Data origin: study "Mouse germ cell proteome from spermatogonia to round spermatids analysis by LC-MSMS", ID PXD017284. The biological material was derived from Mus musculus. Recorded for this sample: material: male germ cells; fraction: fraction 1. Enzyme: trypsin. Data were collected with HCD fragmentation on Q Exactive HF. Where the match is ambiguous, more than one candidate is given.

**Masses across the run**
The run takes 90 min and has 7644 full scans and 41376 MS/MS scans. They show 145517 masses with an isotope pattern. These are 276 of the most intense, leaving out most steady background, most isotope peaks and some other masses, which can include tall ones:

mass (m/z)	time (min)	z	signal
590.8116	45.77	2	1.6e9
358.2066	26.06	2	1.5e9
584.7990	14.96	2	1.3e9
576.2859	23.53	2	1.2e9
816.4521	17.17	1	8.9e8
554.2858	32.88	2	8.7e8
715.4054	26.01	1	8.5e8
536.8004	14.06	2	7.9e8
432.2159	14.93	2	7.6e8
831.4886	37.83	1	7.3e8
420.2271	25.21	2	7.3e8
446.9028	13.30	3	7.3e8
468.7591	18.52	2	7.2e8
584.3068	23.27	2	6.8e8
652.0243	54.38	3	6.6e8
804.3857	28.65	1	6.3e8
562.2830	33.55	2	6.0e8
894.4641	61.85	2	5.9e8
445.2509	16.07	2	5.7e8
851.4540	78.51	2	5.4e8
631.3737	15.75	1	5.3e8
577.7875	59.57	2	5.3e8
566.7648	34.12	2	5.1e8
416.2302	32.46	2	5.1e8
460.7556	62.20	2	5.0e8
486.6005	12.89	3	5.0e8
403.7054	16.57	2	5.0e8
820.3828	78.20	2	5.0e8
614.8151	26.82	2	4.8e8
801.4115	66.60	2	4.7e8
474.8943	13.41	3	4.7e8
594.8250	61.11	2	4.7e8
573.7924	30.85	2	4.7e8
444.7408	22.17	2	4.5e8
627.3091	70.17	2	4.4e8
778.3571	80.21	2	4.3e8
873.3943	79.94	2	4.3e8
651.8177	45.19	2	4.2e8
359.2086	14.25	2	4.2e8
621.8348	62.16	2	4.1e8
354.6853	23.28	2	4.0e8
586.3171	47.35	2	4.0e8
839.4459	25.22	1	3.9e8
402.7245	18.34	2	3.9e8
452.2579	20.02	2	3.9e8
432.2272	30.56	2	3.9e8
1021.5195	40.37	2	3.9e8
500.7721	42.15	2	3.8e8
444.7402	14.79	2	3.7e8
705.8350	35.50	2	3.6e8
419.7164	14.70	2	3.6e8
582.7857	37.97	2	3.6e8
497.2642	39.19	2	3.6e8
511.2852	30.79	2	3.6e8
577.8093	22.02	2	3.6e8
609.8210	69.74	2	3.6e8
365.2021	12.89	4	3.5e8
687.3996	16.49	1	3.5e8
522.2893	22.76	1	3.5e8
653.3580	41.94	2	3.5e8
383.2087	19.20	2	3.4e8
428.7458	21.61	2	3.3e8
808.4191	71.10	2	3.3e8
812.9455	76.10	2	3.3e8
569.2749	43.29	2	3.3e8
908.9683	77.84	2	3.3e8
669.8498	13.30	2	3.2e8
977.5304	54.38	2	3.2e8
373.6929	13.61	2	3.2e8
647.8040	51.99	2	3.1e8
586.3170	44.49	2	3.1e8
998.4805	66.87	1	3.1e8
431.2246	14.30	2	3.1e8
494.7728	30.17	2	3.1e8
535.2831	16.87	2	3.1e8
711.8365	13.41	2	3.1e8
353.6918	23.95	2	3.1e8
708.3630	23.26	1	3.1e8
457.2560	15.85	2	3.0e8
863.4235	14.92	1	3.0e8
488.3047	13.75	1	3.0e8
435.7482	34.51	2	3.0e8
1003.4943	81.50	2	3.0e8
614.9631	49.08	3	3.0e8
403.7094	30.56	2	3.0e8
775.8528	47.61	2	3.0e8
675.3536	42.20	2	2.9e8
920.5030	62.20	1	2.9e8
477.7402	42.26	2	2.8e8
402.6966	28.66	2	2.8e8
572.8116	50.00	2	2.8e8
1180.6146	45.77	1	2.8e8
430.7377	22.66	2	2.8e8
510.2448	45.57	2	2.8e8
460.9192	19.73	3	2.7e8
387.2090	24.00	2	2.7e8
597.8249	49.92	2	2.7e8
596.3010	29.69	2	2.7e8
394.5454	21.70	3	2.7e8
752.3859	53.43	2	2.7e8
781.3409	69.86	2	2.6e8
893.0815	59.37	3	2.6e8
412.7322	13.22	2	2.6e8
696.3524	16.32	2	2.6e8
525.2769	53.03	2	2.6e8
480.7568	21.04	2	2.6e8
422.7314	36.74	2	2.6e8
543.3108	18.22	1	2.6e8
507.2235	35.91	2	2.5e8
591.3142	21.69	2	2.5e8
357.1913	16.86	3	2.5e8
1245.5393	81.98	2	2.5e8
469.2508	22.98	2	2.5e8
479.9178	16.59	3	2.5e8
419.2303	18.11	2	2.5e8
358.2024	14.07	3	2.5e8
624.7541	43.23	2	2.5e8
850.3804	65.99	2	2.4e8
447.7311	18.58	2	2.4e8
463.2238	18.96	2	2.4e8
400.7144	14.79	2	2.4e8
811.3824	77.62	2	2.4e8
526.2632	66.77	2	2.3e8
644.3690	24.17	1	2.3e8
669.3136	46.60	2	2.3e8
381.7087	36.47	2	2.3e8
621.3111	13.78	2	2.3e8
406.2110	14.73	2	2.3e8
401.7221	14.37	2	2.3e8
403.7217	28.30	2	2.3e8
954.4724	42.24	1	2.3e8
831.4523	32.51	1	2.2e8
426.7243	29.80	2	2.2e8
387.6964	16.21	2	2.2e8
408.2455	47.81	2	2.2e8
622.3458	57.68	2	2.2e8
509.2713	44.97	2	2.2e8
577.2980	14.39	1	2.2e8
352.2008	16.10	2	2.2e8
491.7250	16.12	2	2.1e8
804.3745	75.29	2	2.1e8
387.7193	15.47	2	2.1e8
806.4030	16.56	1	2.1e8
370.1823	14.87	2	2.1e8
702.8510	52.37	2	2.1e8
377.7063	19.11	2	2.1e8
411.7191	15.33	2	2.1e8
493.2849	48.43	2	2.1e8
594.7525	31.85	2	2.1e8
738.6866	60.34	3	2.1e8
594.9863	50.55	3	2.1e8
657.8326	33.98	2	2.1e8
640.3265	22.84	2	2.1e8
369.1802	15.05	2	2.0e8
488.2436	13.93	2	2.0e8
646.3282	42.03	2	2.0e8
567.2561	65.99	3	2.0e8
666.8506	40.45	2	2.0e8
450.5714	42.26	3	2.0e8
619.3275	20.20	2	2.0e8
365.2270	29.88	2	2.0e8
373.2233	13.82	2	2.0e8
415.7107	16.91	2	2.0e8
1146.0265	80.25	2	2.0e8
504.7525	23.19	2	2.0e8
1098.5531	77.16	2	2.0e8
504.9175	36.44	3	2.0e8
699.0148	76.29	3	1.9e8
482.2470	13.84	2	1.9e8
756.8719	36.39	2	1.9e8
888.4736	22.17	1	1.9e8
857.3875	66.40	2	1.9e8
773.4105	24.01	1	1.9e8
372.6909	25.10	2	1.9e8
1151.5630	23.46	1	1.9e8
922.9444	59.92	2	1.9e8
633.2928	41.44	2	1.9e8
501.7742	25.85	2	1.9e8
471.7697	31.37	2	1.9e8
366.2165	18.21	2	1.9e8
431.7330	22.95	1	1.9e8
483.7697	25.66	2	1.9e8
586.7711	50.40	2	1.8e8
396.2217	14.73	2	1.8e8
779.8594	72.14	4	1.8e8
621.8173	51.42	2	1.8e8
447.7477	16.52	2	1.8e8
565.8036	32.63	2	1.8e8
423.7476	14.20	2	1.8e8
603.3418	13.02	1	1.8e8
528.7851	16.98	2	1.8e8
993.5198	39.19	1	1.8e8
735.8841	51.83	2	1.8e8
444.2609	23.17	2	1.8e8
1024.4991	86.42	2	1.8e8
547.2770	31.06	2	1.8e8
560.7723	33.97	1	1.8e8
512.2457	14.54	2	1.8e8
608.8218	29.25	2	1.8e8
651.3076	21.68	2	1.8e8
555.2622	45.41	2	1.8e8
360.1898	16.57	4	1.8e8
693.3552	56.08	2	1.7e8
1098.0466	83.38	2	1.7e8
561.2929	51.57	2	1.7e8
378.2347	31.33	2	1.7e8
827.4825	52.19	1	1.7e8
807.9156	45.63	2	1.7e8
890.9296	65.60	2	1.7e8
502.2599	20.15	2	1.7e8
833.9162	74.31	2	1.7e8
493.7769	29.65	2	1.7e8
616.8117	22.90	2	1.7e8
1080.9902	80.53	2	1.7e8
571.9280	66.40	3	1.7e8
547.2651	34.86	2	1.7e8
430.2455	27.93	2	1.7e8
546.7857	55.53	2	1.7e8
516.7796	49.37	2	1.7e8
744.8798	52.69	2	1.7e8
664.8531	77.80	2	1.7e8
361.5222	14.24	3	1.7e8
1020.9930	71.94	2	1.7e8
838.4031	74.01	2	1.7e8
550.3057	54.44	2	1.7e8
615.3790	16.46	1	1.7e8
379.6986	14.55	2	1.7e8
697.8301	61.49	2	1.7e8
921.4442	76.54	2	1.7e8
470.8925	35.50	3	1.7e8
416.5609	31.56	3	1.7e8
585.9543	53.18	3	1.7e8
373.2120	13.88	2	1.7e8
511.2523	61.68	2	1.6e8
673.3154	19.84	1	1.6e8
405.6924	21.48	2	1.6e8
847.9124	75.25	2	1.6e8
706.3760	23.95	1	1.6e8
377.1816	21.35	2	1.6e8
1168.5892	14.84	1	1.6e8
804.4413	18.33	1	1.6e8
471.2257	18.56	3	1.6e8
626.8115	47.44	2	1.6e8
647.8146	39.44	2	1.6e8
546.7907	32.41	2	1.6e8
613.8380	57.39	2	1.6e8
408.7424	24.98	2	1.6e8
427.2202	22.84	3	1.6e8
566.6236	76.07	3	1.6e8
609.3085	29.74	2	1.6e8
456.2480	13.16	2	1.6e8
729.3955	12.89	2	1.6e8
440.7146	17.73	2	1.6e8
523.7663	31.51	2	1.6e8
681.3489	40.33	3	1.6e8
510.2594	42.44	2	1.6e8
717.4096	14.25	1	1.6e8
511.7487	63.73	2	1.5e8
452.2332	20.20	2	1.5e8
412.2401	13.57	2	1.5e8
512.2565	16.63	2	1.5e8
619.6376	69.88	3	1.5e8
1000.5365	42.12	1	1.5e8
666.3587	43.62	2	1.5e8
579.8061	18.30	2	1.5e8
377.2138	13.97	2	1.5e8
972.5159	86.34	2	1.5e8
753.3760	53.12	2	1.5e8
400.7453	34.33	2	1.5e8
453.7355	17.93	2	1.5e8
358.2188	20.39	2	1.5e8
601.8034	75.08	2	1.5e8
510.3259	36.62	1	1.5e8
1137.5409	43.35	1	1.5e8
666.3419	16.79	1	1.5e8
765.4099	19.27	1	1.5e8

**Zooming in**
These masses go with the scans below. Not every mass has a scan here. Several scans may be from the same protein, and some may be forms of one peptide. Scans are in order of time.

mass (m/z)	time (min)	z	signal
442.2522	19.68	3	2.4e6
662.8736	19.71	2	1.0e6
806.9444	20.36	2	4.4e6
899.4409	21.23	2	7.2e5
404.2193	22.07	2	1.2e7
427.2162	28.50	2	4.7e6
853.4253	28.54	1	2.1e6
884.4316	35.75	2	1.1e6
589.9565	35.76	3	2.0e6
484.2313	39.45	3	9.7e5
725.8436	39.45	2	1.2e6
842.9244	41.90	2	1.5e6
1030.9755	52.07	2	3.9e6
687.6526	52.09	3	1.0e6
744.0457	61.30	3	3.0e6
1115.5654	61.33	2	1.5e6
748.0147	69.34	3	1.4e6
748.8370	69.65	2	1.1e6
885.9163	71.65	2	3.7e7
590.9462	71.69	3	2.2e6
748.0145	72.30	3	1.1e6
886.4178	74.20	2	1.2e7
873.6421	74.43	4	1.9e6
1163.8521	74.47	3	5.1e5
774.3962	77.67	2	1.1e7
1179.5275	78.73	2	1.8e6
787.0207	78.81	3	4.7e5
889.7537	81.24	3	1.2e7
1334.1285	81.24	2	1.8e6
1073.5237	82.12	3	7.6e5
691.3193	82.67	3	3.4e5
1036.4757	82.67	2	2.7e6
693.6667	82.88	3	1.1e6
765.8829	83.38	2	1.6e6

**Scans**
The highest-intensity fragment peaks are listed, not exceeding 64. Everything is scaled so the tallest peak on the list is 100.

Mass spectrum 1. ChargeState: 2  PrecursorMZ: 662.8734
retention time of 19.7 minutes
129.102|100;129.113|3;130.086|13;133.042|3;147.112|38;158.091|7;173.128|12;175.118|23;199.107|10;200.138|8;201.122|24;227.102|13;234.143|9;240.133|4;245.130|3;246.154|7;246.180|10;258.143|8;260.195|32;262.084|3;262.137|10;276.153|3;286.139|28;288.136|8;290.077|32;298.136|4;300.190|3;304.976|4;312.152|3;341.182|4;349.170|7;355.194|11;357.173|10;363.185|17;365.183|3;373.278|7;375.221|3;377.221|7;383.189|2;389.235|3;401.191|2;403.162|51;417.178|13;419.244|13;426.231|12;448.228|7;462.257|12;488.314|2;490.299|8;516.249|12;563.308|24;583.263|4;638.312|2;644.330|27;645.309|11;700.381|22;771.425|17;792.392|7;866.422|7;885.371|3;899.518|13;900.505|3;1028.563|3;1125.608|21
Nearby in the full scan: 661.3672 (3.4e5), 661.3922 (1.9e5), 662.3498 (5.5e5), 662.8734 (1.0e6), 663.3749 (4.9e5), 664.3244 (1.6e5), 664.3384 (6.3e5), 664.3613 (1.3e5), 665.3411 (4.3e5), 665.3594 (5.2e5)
Putative peptide: AKPEKAPDVELK 0.99
From: Deoxynucleoside triphosphate triphosphohydrolase SAMHD1 (Samhd1, Q60710)
Peak identities:
y1-H2O 129.10
y1-NH3 130.09
y1 147.11
b2 200.14
y2 260.20
PDV internal 312.15
KPE internal 355.19
APDV internal 383.19
y3 389.24
b4 426.23
y4 488.31
y10++ 563.31
PEKAPD internal 638.31
y6 700.38
y7 771.43
y8 899.52
y9 1028.56
y10 1125.61

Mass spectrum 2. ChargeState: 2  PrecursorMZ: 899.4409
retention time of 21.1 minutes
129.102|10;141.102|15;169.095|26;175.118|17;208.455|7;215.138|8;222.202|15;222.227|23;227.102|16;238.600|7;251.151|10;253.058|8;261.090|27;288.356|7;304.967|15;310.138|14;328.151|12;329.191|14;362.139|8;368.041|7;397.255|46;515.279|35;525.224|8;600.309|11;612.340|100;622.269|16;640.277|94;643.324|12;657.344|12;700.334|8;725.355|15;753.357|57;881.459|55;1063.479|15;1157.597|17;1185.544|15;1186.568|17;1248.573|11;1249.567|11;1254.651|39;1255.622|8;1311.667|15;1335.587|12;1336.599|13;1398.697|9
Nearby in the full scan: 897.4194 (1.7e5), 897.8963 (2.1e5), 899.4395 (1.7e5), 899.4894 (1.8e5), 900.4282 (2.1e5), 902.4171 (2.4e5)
Putative peptide: APETSGPPPVDHPPPSSK selected as M+1 0.90
From: Steroid receptor RNA activator 1 (Sra1, Q80VJ2)
Peak identities:
y1-H2O 129.10
a2 141.10
b2 169.10
PET-H2O internal 310.14
PET internal 328.15
y5 515.28
b6-H2O 525.22
y6 612.34
y11 1157.60
b12 1185.54
y12 1254.65
y13 1311.67
y14 1398.70

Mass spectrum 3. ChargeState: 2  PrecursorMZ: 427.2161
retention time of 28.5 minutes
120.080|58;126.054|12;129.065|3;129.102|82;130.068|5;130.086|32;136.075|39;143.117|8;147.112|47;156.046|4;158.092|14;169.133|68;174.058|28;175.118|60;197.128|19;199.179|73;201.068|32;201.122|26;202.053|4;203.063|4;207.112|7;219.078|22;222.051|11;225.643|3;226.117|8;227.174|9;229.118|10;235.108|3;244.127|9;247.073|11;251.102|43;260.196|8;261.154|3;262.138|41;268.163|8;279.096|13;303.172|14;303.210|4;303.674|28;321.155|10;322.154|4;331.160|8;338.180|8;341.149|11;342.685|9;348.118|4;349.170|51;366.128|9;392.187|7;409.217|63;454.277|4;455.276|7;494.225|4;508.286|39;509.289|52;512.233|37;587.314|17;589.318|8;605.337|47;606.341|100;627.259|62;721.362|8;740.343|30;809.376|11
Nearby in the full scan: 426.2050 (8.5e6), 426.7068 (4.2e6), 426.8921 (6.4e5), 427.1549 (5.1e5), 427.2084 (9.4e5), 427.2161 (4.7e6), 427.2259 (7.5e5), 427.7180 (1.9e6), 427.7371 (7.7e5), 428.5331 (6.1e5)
Putative peptide: LLDYSDK 0.99
From: Leucine-rich repeat-containing protein 40 (Lrrc40, Q9CRC8)
Peak identities:
y1-H2O 129.10
y1-NH3 130.09
immonium Y 136.08
y1 147.11
a2 199.18
b2 227.17
y2-H2O 244.13
y2 262.14
y3-H2O 331.16
DYS-H2O internal 348.12
y3 349.17
DYS internal 366.13
y4-H2O 494.23
y4 512.23
y5 627.26
y6 740.34

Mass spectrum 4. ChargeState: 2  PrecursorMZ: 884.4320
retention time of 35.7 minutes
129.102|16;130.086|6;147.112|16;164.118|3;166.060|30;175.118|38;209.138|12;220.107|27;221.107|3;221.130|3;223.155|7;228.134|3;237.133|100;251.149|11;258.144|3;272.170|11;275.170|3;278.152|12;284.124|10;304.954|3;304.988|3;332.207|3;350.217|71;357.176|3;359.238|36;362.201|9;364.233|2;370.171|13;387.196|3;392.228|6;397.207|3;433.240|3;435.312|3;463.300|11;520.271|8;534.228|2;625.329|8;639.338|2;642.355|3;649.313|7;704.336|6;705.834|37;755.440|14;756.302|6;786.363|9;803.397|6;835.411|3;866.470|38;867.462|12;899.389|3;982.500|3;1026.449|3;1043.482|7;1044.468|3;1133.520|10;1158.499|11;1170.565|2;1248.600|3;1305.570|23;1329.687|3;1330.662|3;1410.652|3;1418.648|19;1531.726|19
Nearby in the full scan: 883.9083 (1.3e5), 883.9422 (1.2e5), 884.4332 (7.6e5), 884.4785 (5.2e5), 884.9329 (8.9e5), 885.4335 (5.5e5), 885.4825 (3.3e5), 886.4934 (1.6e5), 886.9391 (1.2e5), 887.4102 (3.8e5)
Putative peptide: VHLLFDQEHESASQK 0.99
From: Rho GTPase-activating protein 29 (Arhgap29, Q8CGF1)
Peak identities:
y1-H2O 129.10
y1-NH3 130.09
y1 147.11
a2 209.14
HL-CO internal 223.16
b2 237.13
HL internal 251.15
y2-NH3 258.14
y2 275.17
b3-H2O 332.21
b3 350.22
y3 362.20
HLL internal 364.23
y4 433.24
b4 463.30
y5 520.27
y6 649.31
y7 786.36
b8 982.50
y9-NH3 1026.45
y9 1043.48
y10 1158.50
b10 1248.60
y11 1305.57
y12 1418.65
y13 1531.73

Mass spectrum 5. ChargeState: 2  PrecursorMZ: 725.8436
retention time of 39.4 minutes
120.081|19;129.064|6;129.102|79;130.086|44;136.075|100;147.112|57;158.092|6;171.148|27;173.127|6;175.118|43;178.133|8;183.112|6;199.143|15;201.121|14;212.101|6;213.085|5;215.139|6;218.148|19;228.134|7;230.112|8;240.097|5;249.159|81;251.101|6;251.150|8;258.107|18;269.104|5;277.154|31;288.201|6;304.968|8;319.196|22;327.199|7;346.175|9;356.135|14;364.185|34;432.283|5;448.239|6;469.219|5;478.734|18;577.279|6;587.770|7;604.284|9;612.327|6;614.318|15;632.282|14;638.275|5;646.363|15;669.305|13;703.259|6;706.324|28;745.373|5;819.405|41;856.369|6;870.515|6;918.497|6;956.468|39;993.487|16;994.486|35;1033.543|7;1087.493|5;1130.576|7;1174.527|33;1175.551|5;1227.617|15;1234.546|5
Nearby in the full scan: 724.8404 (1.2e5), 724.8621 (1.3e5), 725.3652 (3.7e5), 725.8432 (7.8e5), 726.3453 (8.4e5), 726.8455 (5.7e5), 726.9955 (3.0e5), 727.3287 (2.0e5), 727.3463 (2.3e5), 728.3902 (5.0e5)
Putative peptide: LYSMHLEEETAK 0.99
From: Peptide chain release factor 1-like, mitochondrial (Mtrf1l, Q8BJU9)
Peak identities:
y1-H2O 129.10
y1-NH3 130.09
immonium Y 136.08
y1 147.11
y2-NH3 201.12
y2 218.15
a2 249.16
YS internal 251.10
HL internal 251.15
MH internal 269.10
b2 277.15
y3 319.20
b3-H2O 346.18
SMH internal 356.14
b3 364.19
y4 448.24
SMHL internal 469.22
y8++ 478.73
y5 577.28
y10++ 587.77
a5 604.28
b5 632.28
y11++ 669.31
y6 706.32
b6 745.37
y7 819.41
y8 956.47
y9 1087.49
y10 1174.53

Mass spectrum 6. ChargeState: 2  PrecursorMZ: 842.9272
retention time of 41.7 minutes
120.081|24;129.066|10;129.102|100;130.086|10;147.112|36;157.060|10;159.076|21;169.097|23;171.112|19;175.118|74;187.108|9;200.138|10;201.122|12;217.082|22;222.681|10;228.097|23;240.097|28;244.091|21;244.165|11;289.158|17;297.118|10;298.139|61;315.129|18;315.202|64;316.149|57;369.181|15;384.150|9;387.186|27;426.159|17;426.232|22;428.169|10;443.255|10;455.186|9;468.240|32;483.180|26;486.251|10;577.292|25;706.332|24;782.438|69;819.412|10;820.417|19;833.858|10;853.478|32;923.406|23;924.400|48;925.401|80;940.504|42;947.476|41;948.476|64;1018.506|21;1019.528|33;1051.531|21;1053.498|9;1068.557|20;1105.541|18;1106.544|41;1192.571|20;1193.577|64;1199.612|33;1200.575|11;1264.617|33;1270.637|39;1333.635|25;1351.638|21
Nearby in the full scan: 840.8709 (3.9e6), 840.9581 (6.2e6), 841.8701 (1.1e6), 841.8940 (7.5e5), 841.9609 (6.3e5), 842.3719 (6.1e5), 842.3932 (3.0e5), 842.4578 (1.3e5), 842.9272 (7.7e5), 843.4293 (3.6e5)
Putative peptide: VSEVAMQSAPLEQPAK 0.99
From: Deoxynucleoside triphosphate triphosphohydrolase SAMHD1 (Samhd1, Q60710)
Peak identities:
y1-H2O 129.10
y1-NH3 130.09
y1 147.11
b2-H2O 169.10
b2 187.11
y2-H2O 200.14
y2-NH3 201.12
b3-H2O 298.14
y3 315.20
b3 316.15
SEVA internal 387.19
y4-NH3 426.23
y4 443.26
b5-H2O 468.24
b5 486.25
y7 782.44
y8 853.48
y9 940.50
y10-NH3 1051.53
y10 1068.56
y11 1199.61
y12 1270.64
Looks chimeric with: ASSSSASSAGALESSLDR, charge 2, m/z 841.89; its peaks: b2 159.08, y1 175.12, y5 577.29, y6 706.33, y7 819.41, y9 947.48, y10 1018.51, y11 1105.54, y12 1192.57

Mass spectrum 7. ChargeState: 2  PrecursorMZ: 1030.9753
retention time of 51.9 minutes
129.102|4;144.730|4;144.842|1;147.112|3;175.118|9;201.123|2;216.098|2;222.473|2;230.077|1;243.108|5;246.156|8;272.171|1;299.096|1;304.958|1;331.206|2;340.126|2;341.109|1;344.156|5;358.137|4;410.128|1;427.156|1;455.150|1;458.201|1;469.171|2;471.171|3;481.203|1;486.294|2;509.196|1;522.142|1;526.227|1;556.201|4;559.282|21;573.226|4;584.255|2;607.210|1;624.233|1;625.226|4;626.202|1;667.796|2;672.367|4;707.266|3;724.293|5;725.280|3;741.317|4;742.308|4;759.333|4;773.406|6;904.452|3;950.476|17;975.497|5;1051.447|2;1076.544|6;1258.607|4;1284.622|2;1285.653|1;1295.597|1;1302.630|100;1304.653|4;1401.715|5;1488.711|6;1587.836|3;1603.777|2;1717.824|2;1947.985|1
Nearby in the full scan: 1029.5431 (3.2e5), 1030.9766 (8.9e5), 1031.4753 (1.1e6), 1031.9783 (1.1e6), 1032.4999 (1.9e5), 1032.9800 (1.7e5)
Putative peptide: TNQNDSVPETAMTLPSEAR 0.99
From: Leucine-rich repeat-containing protein 40 (Lrrc40, Q9CRC8)
Peak identities:
y1 175.12
b2 216.10
ND internal 230.08
NQ internal 243.11
y2 246.16
b3 344.16
QND internal 358.14
b4 458.20
b5-NH3 556.20
y5 559.28
b5 573.23
y6 672.37
b7-H2O 741.32
b7-NH3 742.31
b7 759.33
y7 773.41
y8 904.45
y9 975.50
y10 1076.54
y12-H2O 1284.62
y12 1302.63
y13 1401.72
y14 1488.71
y15 1603.78
y16 1717.82

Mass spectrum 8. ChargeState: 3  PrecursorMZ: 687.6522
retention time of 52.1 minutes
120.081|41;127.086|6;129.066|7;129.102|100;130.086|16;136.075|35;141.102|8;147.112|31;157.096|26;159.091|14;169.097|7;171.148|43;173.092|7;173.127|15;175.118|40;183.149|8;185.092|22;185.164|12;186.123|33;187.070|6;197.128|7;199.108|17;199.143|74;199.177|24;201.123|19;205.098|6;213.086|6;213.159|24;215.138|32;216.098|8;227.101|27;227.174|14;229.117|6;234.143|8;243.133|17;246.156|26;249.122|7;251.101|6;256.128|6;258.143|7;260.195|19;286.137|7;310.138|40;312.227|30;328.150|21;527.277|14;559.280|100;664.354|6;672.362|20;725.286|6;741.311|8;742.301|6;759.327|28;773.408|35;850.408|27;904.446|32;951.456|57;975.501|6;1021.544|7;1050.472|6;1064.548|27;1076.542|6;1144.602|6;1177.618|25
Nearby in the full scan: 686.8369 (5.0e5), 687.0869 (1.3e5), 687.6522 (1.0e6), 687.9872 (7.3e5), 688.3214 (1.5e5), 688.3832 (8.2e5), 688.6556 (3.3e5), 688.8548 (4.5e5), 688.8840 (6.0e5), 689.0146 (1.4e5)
Same neutral mass as scan 7, at another charge and at about the same time. The peaks in common include that scan's y1, y2, y5, y6, y7, y8, y9 and y10.
Putative peptide: TNQNDSVPETAMTLPSEAR 0.99
From: Leucine-rich repeat-containing protein 40 (Lrrc40, Q9CRC8)
Peak identities:
y1 175.12
b2 216.10
y2 246.16
PET-H2O internal 310.14
PET internal 328.15
y5 559.28
y6 672.36
b7-H2O 741.31
b7-NH3 742.30
b7 759.33
y7 773.41
y16-H2O++ 850.41
y8 904.45
y9 975.50
y10 1076.54
Looks chimeric with: VVLLTGETSTDLK, charge 2, m/z 688.38; its peaks: y1 147.11, b2 199.14, y2 260.20, b3 312.23, y6 664.35, y9 951.46, y10 1064.55

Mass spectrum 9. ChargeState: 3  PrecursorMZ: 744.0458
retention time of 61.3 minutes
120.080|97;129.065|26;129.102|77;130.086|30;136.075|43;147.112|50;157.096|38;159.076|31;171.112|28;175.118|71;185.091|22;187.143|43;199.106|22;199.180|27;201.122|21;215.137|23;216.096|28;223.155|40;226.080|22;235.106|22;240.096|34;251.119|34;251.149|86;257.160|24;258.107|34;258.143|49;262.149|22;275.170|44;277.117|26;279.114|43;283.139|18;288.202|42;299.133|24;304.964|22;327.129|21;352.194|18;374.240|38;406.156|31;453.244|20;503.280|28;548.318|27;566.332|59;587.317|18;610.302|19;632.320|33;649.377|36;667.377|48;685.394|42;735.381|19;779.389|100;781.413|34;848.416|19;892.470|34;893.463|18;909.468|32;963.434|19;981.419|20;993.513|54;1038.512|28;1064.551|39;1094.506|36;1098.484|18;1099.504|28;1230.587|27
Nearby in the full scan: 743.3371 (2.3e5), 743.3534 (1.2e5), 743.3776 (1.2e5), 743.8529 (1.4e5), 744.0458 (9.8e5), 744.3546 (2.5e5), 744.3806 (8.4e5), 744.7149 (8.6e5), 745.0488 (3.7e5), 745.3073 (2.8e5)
Putative peptide: HLTTLTNQEQATIFEEVQK 0.99
From: TBC1 domain family member 1 (Tbc1d1, Q60949)
Peak identities:
immonium F 120.08
y1-H2O 129.10
y1-NH3 130.09
y1 147.11
LT-CO internal 187.14
LT internal 215.14
TN internal 216.10
a2 223.16
QE-H2O internal 240.10
b2 251.15
y2-H2O 257.16
QE internal 258.11
y2-NH3 258.14
y2 275.17
FE internal 277.12
b3 352.19
y3 374.24
FEE internal 406.16
b4 453.24
y4 503.28
b5-H2O 548.32
b5 566.33
b11-H2O++ 610.30
y5 632.32
b6 667.38
y6 779.39
b7 781.41
y7 892.47
b8 909.47
y8 993.51
b9 1038.51
y9 1064.55

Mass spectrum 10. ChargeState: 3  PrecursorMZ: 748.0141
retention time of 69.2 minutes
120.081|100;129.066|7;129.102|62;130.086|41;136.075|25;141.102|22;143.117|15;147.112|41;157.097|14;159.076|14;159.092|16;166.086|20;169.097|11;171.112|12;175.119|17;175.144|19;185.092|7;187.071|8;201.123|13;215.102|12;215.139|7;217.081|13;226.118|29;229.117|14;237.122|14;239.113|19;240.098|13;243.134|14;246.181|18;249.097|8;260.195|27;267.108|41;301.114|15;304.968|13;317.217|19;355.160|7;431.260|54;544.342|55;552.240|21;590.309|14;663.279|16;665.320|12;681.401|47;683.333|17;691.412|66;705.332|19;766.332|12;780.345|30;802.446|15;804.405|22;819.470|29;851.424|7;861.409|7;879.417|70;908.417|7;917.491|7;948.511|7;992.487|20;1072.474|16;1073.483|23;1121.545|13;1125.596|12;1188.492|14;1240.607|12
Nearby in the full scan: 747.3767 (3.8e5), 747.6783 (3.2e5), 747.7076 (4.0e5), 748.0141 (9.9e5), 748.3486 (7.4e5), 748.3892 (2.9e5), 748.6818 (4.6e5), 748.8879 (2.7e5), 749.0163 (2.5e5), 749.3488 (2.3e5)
Putative peptide: HEQGSIEMFEHLVN(deam)SNELK 0.85; alternatively none of these 0.15
From: Deoxynucleoside triphosphate triphosphohydrolase SAMHD1 (Samhd1, Q60710)
Peak identities:
immonium F 120.08
y1-H2O 129.10
y1-NH3 130.09
y1 147.11
a2 239.11
b2-H2O 249.10
y2 260.20
b2 267.11
y5 590.31
b11++ 663.28
y6 705.33
y7 804.41
y8 917.49
b10 1188.49

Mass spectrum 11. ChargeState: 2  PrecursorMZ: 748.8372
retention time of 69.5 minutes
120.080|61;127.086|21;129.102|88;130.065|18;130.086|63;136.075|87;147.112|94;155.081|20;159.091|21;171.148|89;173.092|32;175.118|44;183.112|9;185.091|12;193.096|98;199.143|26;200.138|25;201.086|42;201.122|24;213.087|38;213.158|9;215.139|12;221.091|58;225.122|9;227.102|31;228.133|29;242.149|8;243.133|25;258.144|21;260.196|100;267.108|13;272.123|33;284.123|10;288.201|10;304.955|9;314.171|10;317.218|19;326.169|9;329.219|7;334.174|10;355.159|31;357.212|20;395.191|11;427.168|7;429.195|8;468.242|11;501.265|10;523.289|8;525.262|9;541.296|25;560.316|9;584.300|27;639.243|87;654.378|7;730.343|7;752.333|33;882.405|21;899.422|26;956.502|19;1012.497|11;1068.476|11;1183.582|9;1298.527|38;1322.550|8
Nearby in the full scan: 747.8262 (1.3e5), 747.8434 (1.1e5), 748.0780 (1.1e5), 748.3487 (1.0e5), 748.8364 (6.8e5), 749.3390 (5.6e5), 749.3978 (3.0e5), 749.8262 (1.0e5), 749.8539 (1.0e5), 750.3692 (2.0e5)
Putative peptide: VVDDWANDGWGLK with a sodium ion in place of a proton (+21.982 Da) (unlocalised) 0.90
From: Calnexin (Canx, P35564)
Peak identities:
y1-H2O 129.10
y1-NH3 130.09
y1 147.11
immonium W 159.09
a2 171.15
b2 199.14
y2 260.20
b3 314.17
y3 317.22
b4 429.20
y5 560.32
y8 882.41
y9 1068.48
y11 1298.53

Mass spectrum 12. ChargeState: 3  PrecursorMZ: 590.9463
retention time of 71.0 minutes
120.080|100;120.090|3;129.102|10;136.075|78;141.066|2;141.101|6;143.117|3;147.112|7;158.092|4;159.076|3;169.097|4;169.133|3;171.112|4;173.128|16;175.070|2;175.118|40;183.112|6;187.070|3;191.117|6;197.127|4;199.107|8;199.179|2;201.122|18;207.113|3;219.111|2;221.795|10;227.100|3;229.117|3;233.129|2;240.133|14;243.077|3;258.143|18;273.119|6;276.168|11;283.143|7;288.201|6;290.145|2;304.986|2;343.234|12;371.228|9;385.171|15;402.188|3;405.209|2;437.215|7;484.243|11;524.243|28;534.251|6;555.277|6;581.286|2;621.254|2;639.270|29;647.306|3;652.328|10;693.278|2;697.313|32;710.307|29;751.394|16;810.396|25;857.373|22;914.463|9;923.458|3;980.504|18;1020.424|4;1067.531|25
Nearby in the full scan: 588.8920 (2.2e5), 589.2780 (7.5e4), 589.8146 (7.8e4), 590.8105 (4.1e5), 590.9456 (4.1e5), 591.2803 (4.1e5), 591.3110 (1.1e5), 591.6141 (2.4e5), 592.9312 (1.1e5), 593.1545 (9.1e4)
Putative peptide: APVPTGEVYFADSFDR 0.99
From: Calnexin (Canx, P35564)
Peak identities:
immonium F 120.08
immonium Y 136.08
TG-H2O internal 141.07
a2 141.10
y1-NH3 158.09
TG internal 159.08
b2 169.10
PV-CO internal 169.13
PT-CO internal 171.11
y1 175.12
GE internal 187.07
PV internal 197.13
PT internal 199.11
EV-CO internal 201.12
y3++ 219.11
EV internal 229.12
y2-NH3 273.12
y2 290.15
PTGE internal 385.17
y3 437.22
y4 524.24
PVPTGE internal 581.29
y5-H2O 621.25
y5 639.27
b7 652.33
y6-NH3 693.28
y6 710.31
b8 751.39
y7 857.37
b9 914.46

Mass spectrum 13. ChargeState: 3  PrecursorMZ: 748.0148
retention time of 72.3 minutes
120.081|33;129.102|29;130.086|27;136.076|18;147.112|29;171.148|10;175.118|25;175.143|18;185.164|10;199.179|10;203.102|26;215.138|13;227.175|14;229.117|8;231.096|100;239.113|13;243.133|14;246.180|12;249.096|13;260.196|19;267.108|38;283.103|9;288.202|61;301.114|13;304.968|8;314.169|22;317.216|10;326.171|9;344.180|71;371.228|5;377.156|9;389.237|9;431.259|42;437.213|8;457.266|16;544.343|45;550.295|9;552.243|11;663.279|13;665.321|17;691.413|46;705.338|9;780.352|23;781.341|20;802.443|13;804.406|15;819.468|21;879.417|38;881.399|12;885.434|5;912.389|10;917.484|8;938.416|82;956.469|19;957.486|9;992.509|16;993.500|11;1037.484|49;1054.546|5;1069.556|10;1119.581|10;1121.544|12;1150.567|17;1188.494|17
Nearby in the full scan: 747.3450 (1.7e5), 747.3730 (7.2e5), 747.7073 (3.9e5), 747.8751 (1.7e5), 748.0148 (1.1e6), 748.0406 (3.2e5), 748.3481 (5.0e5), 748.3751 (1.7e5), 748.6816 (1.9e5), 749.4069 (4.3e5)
Same precursor as scan 10, but 3 min later. A modification may sit on another residue here, which would move the fragments between the two sites. Shared peaks include that scan's b2, b10, b11++, y1, y2, y6, y7 and y8.
Putative peptide: HEQGSIEMFEHLVNSN(deam)ELK 0.70; alternatively HEQGSIEMFEHLVN(deam)SNELK 0.30
From: Deoxynucleoside triphosphate triphosphohydrolase SAMHD1 (Samhd1, Q60710)
Peak identities under the best match:
immonium F 120.08
y1-H2O 129.10
y1-NH3 130.09
y1 147.11
a2 239.11
b2-H2O 249.10
y2 260.20
b2 267.11
y3-H2O 371.23
b3-H2O 377.16
y3 389.24
b11++ 663.28
y6 705.34
b7 781.34
y7 804.41
b8 912.39
y8 917.48
y9 1054.55
b10 1188.49

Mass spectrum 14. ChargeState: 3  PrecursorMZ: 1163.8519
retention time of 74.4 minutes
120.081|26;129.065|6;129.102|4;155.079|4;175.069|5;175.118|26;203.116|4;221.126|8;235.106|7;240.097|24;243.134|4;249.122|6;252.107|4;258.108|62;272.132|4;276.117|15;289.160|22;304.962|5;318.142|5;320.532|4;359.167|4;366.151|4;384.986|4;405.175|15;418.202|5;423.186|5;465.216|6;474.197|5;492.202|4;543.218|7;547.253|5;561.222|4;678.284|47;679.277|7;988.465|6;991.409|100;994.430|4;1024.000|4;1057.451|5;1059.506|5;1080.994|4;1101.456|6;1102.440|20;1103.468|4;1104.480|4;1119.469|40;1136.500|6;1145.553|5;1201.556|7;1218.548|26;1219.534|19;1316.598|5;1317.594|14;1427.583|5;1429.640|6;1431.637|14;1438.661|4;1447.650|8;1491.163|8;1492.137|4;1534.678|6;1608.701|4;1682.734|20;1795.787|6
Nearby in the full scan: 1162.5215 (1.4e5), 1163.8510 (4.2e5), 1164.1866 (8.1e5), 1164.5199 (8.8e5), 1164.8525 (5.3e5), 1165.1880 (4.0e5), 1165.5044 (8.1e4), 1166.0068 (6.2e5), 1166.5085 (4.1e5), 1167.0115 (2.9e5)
Putative peptide: SSTFSSFDNDIENHLIGGHNVVQPTDMEENR 0.99
From: TBC1 domain family member 1 (Tbc1d1, Q60949)
Peak identities:
immonium F 120.08
b2 175.07
y1 175.12
TF-CO internal 221.13
FS internal 235.11
IE internal 243.13
TF internal 249.12
NH internal 252.11
b3-H2O 258.11
y2-NH3 272.13
b3 276.12
y2 289.16
GGHN internal 366.15
b4-H2O 405.18
y3 418.20
b4 423.19
b5-H2O 492.20
y4 547.25
y5 678.28
y8 991.41
y9-H2O 1101.46
y9-NH3 1102.44
y9 1119.47
b21++ 1136.50
y21++ 1201.56
y10 1218.55
y11 1317.59
y12 1431.64
y25-NH3++ 1438.66
y14-NH3 1608.70
y15 1682.73

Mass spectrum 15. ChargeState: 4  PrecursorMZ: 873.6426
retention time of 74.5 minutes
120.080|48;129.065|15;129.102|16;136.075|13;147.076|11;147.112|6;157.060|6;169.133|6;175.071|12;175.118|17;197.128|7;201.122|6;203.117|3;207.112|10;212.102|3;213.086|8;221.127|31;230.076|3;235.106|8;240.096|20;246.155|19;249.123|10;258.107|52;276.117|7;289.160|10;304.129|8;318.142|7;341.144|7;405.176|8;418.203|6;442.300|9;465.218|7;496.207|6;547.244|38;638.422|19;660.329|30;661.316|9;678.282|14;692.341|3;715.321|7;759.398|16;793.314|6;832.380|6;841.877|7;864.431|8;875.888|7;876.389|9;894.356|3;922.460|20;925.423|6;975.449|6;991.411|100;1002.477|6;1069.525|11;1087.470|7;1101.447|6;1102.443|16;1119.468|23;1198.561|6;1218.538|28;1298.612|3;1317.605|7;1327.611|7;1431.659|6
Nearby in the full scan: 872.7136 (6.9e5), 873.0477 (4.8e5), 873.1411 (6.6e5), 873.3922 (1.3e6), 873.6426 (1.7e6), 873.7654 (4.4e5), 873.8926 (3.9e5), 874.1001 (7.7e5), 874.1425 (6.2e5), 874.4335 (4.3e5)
Putative peptide: SSTFSSFDNDIENHLIGGHNVVQPTDMEENR selected as M+2 0.85; alternatively SSTFSSFDN(deam)DIENHLIGGHNVVQPTDMEENR selected as M+1 0.05; alternatively SSTFSSFDNDIEN(deam)HLIGGHNVVQPTDMEENR selected as M+1 0.05
From: TBC1 domain family member 1 (Tbc1d1, Q60949)
Peak identities under the best match:
immonium F 120.08
a2 147.08
b2-H2O 157.06
b2 175.07
y1 175.12
FS-CO internal 207.11
TF-CO internal 221.13
DN internal 230.08
FS internal 235.11
TF internal 249.12
b3-H2O 258.11
b3 276.12
y2 289.16
b4-H2O 405.18
y3 418.20
y8++ 496.21
y4 547.24
y5 678.28
y6 793.31
y15++ 841.88
y7 894.36
y8 991.41
y9-NH3 1102.44
y9 1119.47
y10 1218.54
b24++ 1298.61
y11 1317.61
y12 1431.66

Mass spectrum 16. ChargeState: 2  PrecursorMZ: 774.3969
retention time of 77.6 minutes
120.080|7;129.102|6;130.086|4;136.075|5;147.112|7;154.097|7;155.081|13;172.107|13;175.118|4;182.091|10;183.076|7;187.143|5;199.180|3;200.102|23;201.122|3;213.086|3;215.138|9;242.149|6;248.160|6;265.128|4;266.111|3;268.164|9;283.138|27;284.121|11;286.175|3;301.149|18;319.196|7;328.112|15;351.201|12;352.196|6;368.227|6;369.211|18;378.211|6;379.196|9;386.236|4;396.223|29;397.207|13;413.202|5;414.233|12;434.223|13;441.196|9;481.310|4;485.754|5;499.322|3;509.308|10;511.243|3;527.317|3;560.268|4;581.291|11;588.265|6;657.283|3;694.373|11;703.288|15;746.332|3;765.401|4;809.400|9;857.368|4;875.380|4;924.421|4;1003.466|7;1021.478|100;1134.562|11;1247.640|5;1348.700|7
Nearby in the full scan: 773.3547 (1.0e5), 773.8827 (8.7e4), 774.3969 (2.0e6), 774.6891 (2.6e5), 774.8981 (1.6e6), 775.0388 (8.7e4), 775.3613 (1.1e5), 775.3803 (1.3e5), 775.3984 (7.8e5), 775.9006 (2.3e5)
Putative peptide: QATLIPDDLFDATK 0.99
From: Leucine-rich repeat-containing protein 40 (Lrrc40, Q9CRC8)
Peak identities:
immonium F 120.08
y1-H2O 129.10
y1-NH3 130.09
y1 147.11
a2 172.11
b2-H2O 182.09
b2-NH3 183.08
TL-CO internal 187.14
b2 200.10
PD internal 213.09
TL internal 215.14
y2 248.16
ATL-H2O internal 268.16
b3-H2O 283.14
b3-NH3 284.12
ATL internal 286.18
b3 301.15
y3 319.20
PDD internal 328.11
a4 386.24
b4-H2O 396.22
b4-NH3 397.21
b4 414.23
y4 434.22
IPDD internal 441.20
a5 499.32
b5-H2O 509.31
y9++ 511.24
b5 527.32
y5 581.29
PDDLF internal 588.27
y6 694.37
PDDLFD internal 703.29
y7 809.40
y8 924.42
y9-H2O 1003.47
y9 1021.48
y10 1134.56
y11 1247.64
y12 1348.70

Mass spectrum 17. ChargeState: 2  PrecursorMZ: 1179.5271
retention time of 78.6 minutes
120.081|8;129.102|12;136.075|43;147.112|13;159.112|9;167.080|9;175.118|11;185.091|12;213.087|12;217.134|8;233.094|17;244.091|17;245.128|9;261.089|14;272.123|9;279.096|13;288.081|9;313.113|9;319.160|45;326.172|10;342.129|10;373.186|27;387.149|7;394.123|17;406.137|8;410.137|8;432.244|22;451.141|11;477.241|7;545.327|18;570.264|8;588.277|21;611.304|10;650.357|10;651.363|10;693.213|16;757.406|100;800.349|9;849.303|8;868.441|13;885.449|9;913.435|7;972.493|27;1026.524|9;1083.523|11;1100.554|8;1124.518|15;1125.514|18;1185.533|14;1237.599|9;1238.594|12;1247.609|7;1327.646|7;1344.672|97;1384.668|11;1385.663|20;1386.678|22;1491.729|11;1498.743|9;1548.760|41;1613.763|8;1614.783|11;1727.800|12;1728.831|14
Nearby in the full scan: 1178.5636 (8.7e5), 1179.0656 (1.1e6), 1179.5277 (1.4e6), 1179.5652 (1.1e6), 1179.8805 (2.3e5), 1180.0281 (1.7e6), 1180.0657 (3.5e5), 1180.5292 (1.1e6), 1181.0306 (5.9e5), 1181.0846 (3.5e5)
Putative peptide: EMYDDGVGFPFQSQPDLIGDK 0.99
From: Protein O-GlcNAcase (Oga, Q9EQQ9)
Peak identities:
immonium F 120.08
y1-H2O 129.10
immonium Y 136.08
y1 147.11
PD-CO internal 185.09
PD internal 213.09
FP-CO internal 217.13
a2 233.09
FP internal 245.13
b2 261.09
DGV internal 272.12
YD internal 279.10
DDG internal 288.08
y3 319.16
PFQ internal 373.19
DDGV internal 387.15
YDD internal 394.12
b3-H2O 406.14
MYD internal 410.14
y4 432.24
YDDG internal 451.14
y5 545.33
PFQSQ internal 588.28
PDLIGD internal 611.30
b6-H2O 693.21
y7 757.41
b8-H2O 849.30
y8-NH3 868.44
y9 972.49
y10-NH3 1083.52
y10 1100.55
y11 1247.61
y12-NH3 1327.65
y12 1344.67
y13 1491.73
y14 1548.76

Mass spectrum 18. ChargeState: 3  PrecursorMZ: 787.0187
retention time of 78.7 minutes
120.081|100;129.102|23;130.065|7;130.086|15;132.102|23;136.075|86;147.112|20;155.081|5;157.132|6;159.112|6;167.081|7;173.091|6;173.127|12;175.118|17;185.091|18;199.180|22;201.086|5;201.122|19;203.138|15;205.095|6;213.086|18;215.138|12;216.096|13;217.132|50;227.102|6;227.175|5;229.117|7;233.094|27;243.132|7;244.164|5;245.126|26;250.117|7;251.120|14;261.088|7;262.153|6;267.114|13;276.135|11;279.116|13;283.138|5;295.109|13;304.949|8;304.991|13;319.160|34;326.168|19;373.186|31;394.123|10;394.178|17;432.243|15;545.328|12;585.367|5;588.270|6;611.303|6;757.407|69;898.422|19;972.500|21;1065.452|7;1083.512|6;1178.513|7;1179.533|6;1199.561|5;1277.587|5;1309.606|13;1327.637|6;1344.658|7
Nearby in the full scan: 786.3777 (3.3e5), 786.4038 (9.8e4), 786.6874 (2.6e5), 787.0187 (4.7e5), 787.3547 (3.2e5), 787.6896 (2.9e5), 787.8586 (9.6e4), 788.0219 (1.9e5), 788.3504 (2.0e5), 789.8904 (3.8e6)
Putative peptide: EMYDDGVGFPFQSQPDLIGDK selected as M+1 0.90
From: Protein O-GlcNAcase (Oga, Q9EQQ9)
Peak identities:
immonium F 120.08
y1-H2O 129.10
y1-NH3 130.09
immonium Y 136.08
y1 147.11
PD-CO internal 185.09
LI-CO internal 199.18
DL-CO internal 201.12
GF internal 205.10
PD internal 213.09
QS internal 216.10
FP-CO internal 217.13
LI internal 227.18
DL internal 229.12
a2 233.09
FP internal 245.13
b2 261.09
MY-CO internal 267.11
FQ internal 276.14
MY internal 295.11
y3 319.16
PDL internal 326.17
PFQ internal 373.19
YDD internal 394.12
y4 432.24
y5 545.33
PDLIGD internal 611.30
y7 757.41
y9 972.50
precursor++ 1179.53
y12-NH3 1327.64
y12 1344.66

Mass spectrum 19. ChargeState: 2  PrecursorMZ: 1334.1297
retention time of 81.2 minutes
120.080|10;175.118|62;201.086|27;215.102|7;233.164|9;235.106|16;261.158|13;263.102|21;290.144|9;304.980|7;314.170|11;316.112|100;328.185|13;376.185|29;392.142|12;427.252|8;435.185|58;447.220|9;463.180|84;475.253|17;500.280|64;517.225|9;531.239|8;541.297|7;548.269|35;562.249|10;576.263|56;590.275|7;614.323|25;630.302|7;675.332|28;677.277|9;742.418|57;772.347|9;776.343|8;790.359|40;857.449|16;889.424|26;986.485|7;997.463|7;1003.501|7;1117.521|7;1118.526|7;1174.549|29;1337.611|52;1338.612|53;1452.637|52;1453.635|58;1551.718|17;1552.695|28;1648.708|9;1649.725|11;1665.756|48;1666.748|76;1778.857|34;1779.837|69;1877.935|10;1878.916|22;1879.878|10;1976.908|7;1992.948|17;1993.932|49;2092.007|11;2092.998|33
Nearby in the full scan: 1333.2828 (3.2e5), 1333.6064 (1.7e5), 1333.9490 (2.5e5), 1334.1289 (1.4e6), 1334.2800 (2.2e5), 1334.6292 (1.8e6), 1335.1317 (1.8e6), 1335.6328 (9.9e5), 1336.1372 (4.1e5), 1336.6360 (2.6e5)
Putative peptide: AEDFIVDVINVDYGMEDKNPIDR 0.99
From: Deoxynucleoside triphosphate triphosphohydrolase SAMHD1 (Samhd1, Q60710)
Peak identities:
immonium F 120.08
y1 175.12
b2 201.09
VD internal 215.10
FI-CO internal 233.16
DF-CO internal 235.11
FI internal 261.16
DF internal 263.10
y2 290.14
VDV internal 314.17
b3 316.11
IVD internal 328.19
DFI internal 376.19
EDF internal 392.14
IVDV internal 427.25
a4 435.19
b4 463.18
DFIV internal 475.25
y4 500.28
a5 548.27
b5 576.26
y5 614.32
b6 675.33
y6 742.42
b7-H2O 772.35
b7 790.36
y7 857.45
b8 889.42
y8 986.49
y9 1117.52
y9 isotope 1118.53
y10 1174.55
y11 1337.61
y11 isotope 1338.61
y12 1452.64
y12 isotope 1453.64
y13 1551.72
y14-NH3 1648.71
y14-NH3 isotope 1649.73
y14 1665.76
y14 isotope 1666.75
y18 2092.01

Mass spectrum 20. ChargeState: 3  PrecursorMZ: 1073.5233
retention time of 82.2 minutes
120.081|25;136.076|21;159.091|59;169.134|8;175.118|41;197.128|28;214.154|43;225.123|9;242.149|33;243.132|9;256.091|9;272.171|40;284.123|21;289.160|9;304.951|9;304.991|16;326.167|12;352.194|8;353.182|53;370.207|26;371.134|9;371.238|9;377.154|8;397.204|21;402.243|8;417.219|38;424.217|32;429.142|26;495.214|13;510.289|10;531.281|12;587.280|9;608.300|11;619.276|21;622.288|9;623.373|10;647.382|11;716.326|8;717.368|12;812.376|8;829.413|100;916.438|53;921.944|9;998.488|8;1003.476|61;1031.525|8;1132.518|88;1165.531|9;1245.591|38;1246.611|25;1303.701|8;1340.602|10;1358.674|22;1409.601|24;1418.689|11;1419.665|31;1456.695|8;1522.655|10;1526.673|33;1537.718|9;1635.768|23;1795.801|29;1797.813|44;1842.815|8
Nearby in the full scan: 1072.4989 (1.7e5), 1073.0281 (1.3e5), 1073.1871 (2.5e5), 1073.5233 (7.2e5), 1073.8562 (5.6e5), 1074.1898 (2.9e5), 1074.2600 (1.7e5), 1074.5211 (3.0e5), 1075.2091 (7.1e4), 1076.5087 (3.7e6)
Putative peptide: QLQAYEVEYHVLQEELIESSPLSDNQR selected as M+1 0.90
From: TBC1 domain family member 1 (Tbc1d1, Q60949)
Peak identities:
immonium Y 136.08
y1 175.12
a2 214.15
b2-NH3 225.12
b2 242.15
EL internal 243.13
b3-H2O 352.19
b3-NH3 353.18
b3 370.21
y3 417.22
b4-NH3 424.22
b5-NH3 587.28
y5 619.28
b10-H2O++ 622.29
b6-NH3 716.33
y7 829.41
y8 916.44
y9 1003.48
y10 1132.52
y11 1245.59
y12 1358.67
b12-NH3 1456.70

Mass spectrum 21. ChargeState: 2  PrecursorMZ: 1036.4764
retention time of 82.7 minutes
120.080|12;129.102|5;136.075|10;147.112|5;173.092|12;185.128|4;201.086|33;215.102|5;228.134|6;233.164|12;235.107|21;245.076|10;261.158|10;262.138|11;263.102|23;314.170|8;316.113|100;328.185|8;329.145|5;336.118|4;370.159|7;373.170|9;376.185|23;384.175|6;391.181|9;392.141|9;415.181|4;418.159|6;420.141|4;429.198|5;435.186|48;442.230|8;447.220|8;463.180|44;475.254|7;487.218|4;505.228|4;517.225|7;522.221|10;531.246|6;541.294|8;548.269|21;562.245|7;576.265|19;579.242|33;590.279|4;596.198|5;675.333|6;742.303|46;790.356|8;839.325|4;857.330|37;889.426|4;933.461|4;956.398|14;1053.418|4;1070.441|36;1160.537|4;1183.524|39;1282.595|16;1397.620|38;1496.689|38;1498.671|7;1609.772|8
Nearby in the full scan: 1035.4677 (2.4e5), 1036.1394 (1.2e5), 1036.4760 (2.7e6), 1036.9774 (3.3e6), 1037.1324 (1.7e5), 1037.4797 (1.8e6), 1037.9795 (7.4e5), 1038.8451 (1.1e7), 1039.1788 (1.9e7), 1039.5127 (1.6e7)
Against scan 19, this peptide measures about 595.31 Da lighter. Recurring here: that scan's b2, b3, b4, b5, b6, b7 and b8. Shifted by that mass: scan 19's y6 to 147.11 (y1 here), y7 to 262.14 (y2 here), y8 to 391.18 (y3 here), y9 to 522.22 (y4 here), y10 to 579.24 (y5 here).
Putative peptide: AEDFIVDVINVDYGMEDK 0.99
From: Deoxynucleoside triphosphate triphosphohydrolase SAMHD1 (Samhd1, Q60710)
Peak identities:
immonium F 120.08
y1-H2O 129.10
immonium Y 136.08
y1 147.11
a2 173.09
b2 201.09
VD internal 215.10
IN internal 228.13
FI-CO internal 233.16
DF-CO internal 235.11
ED internal 245.08
FI internal 261.16
y2 262.14
DF internal 263.10
VDV internal 314.17
b3 316.11
IVD internal 328.19
NVD internal 329.15
DYG internal 336.12
y3-H2O 373.17
DFI internal 376.19
y3 391.18
EDF internal 392.14
a4 435.19
DVIN internal 442.23
b4 463.18
DFIV internal 475.25
EDFI internal 505.23
y4 522.22
a5 548.27
b5 576.27
y5 579.24
b6 675.33
y6 742.30
b7 790.36
y7-H2O 839.33
y7 857.33
b8 889.43
y8 956.40
y9-NH3 1053.42
y9 1070.44
y10 1183.52
y11 1282.60
y12 1397.62
y13 1496.69
y14 1609.77

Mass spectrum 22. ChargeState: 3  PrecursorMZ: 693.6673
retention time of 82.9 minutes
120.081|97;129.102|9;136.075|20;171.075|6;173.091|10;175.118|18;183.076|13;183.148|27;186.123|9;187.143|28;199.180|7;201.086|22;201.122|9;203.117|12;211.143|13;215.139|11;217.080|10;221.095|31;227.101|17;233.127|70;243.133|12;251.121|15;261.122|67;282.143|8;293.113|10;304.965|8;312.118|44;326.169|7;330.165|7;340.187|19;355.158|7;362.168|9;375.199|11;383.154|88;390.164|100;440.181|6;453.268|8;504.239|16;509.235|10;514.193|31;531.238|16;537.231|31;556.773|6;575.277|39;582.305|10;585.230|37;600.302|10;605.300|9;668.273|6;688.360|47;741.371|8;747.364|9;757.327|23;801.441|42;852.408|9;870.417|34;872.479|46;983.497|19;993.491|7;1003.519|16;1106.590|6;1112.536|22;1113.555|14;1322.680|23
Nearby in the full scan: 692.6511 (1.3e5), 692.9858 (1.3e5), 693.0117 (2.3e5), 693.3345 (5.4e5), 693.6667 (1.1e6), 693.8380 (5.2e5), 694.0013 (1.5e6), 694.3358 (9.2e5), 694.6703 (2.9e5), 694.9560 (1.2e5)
Putative peptide: no reliable match

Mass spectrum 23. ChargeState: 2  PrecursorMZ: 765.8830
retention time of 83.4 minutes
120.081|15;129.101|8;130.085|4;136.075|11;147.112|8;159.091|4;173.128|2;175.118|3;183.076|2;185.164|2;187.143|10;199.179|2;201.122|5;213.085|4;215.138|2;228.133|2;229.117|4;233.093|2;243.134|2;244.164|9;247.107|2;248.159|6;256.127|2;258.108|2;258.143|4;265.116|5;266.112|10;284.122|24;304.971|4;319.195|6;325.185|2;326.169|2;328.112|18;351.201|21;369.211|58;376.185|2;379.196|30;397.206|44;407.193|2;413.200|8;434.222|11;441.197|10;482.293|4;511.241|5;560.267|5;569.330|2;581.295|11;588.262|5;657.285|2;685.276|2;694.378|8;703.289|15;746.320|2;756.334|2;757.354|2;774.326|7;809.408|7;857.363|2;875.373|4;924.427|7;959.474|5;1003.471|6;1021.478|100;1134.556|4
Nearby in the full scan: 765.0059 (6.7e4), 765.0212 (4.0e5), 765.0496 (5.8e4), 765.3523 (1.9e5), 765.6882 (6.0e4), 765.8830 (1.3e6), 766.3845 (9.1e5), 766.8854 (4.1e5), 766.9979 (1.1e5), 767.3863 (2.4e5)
Compared with scan 16, this peptide measures about 17.03 Da lighter. Shared peaks include that scan's y4, y5, y6, y7, y8, y9, y9++ and y10. Moved by the same mass: that scan's b2 to 183.08, b3 to 284.12, b4 to 397.21.
Putative peptide: (pyro)-QATLIPDDLFDATK 0.99
From: Leucine-rich repeat-containing protein 40 (Lrrc40, Q9CRC8)
Peak identities:
immonium F 120.08
y1-H2O 129.10
y1-NH3 130.09
y1 147.11
b2 183.08
TL-CO internal 187.14
DL-CO internal 201.12
PD internal 213.09
TL internal 215.14
DL internal 229.12
y2 248.16
a3 256.13
b3-H2O 266.11
b3 284.12
y3 319.20
IPD internal 326.17
PDD internal 328.11
a4 369.21
DLF internal 376.19
b4-H2O 379.20
b4 397.21
y4 434.22
IPDD internal 441.20
y9++ 511.24
y5 581.30
PDDLF internal 588.26
y6 694.38
PDDLFD internal 703.29
y7 809.41
y8 924.43
y9-H2O 1003.47
y9 1021.48
y10 1134.56

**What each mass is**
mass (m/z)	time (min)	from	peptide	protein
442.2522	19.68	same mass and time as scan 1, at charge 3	AKPEKAPDVELK	Samhd1
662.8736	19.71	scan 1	AKPEKAPDVELK	Samhd1
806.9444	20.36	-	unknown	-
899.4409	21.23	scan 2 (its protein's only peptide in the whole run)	APETSGPPPVDHPPPSSK selected as M+1	Sra1 (rests on one peptide)
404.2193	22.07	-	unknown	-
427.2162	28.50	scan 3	LLDYSDK	Lrrc40
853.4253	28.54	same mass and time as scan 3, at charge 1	LLDYSDK	Lrrc40
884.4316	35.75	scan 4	VHLLFDQEHESASQK	Arhgap29
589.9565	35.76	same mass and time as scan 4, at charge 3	VHLLFDQEHESASQK	Arhgap29
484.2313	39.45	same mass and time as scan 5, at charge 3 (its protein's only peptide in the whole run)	LYSMHLEEETAK	Mtrf1l (rests on one peptide)
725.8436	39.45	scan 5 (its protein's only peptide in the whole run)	LYSMHLEEETAK	Mtrf1l (rests on one peptide)
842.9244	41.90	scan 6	VSEVAMQSAPLEQPAK	Samhd1
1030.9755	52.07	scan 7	TNQNDSVPETAMTLPSEAR	Lrrc40
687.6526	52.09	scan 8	TNQNDSVPETAMTLPSEAR	Lrrc40
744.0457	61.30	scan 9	HLTTLTNQEQATIFEEVQK	Tbc1d1
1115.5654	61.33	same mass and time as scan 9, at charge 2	HLTTLTNQEQATIFEEVQK	Tbc1d1
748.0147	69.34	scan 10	HEQGSIEMFEHLVN(deam)SNELK	Samhd1
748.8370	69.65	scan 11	VVDDWANDGWGLK with a sodium ion in place of a proton (+21.982 Da) (unlocalised)	Canx
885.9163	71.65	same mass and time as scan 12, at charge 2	APVPTGEVYFADSFDR	Canx
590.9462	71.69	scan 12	APVPTGEVYFADSFDR	Canx
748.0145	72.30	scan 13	HEQGSIEMFEHLVNSN(deam)ELK (site uncertain)	Samhd1
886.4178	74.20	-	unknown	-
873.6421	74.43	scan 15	SSTFSSFDNDIENHLIGGHNVVQPTDMEENR selected as M+2	Tbc1d1
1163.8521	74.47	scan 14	SSTFSSFDNDIENHLIGGHNVVQPTDMEENR	Tbc1d1
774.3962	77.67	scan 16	QATLIPDDLFDATK	Lrrc40
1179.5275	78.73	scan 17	EMYDDGVGFPFQSQPDLIGDK	Oga
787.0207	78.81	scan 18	EMYDDGVGFPFQSQPDLIGDK selected as M+1	Oga
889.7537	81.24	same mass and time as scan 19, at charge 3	AEDFIVDVINVDYGMEDKNPIDR	Samhd1
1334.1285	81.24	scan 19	AEDFIVDVINVDYGMEDKNPIDR	Samhd1
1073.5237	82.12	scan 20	QLQAYEVEYHVLQEELIESSPLSDNQR selected as M+1	Tbc1d1
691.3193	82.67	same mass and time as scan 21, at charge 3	AEDFIVDVINVDYGMEDK	Samhd1
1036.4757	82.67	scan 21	AEDFIVDVINVDYGMEDK	Samhd1
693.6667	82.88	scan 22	unknown	-
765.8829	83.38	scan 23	(pyro)-QATLIPDDLFDATK	Lrrc40

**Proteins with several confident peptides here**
- Scans 1, 6, 10, 13, 19 and 21: 5 peptides of Deoxynucleoside triphosphate triphosphohydrolase SAMHD1 (Samhd1, Q60710). These scans cover residues 27-42, 265-283 and 525-559 of its 658 residues.
- Scans 3, 7, 8, 16 and 23: 3 peptides of Leucine-rich repeat-containing protein 40 (Lrrc40, Q9CRC8). These scans cover residues 374-392 and 403-423 of its 602 residues.
- Scans 9, 14, 15 and 20: 3 peptides of TBC1 domain family member 1 (Tbc1d1, Q60949). These scans cover residues 251-281, 411-429 and 1140-1166 of its 1255 residues.
- Scans 11 and 12: 2 peptides of Calnexin (Canx, P35564). These scans cover residues 63-78 and 447-459 of its 591 residues.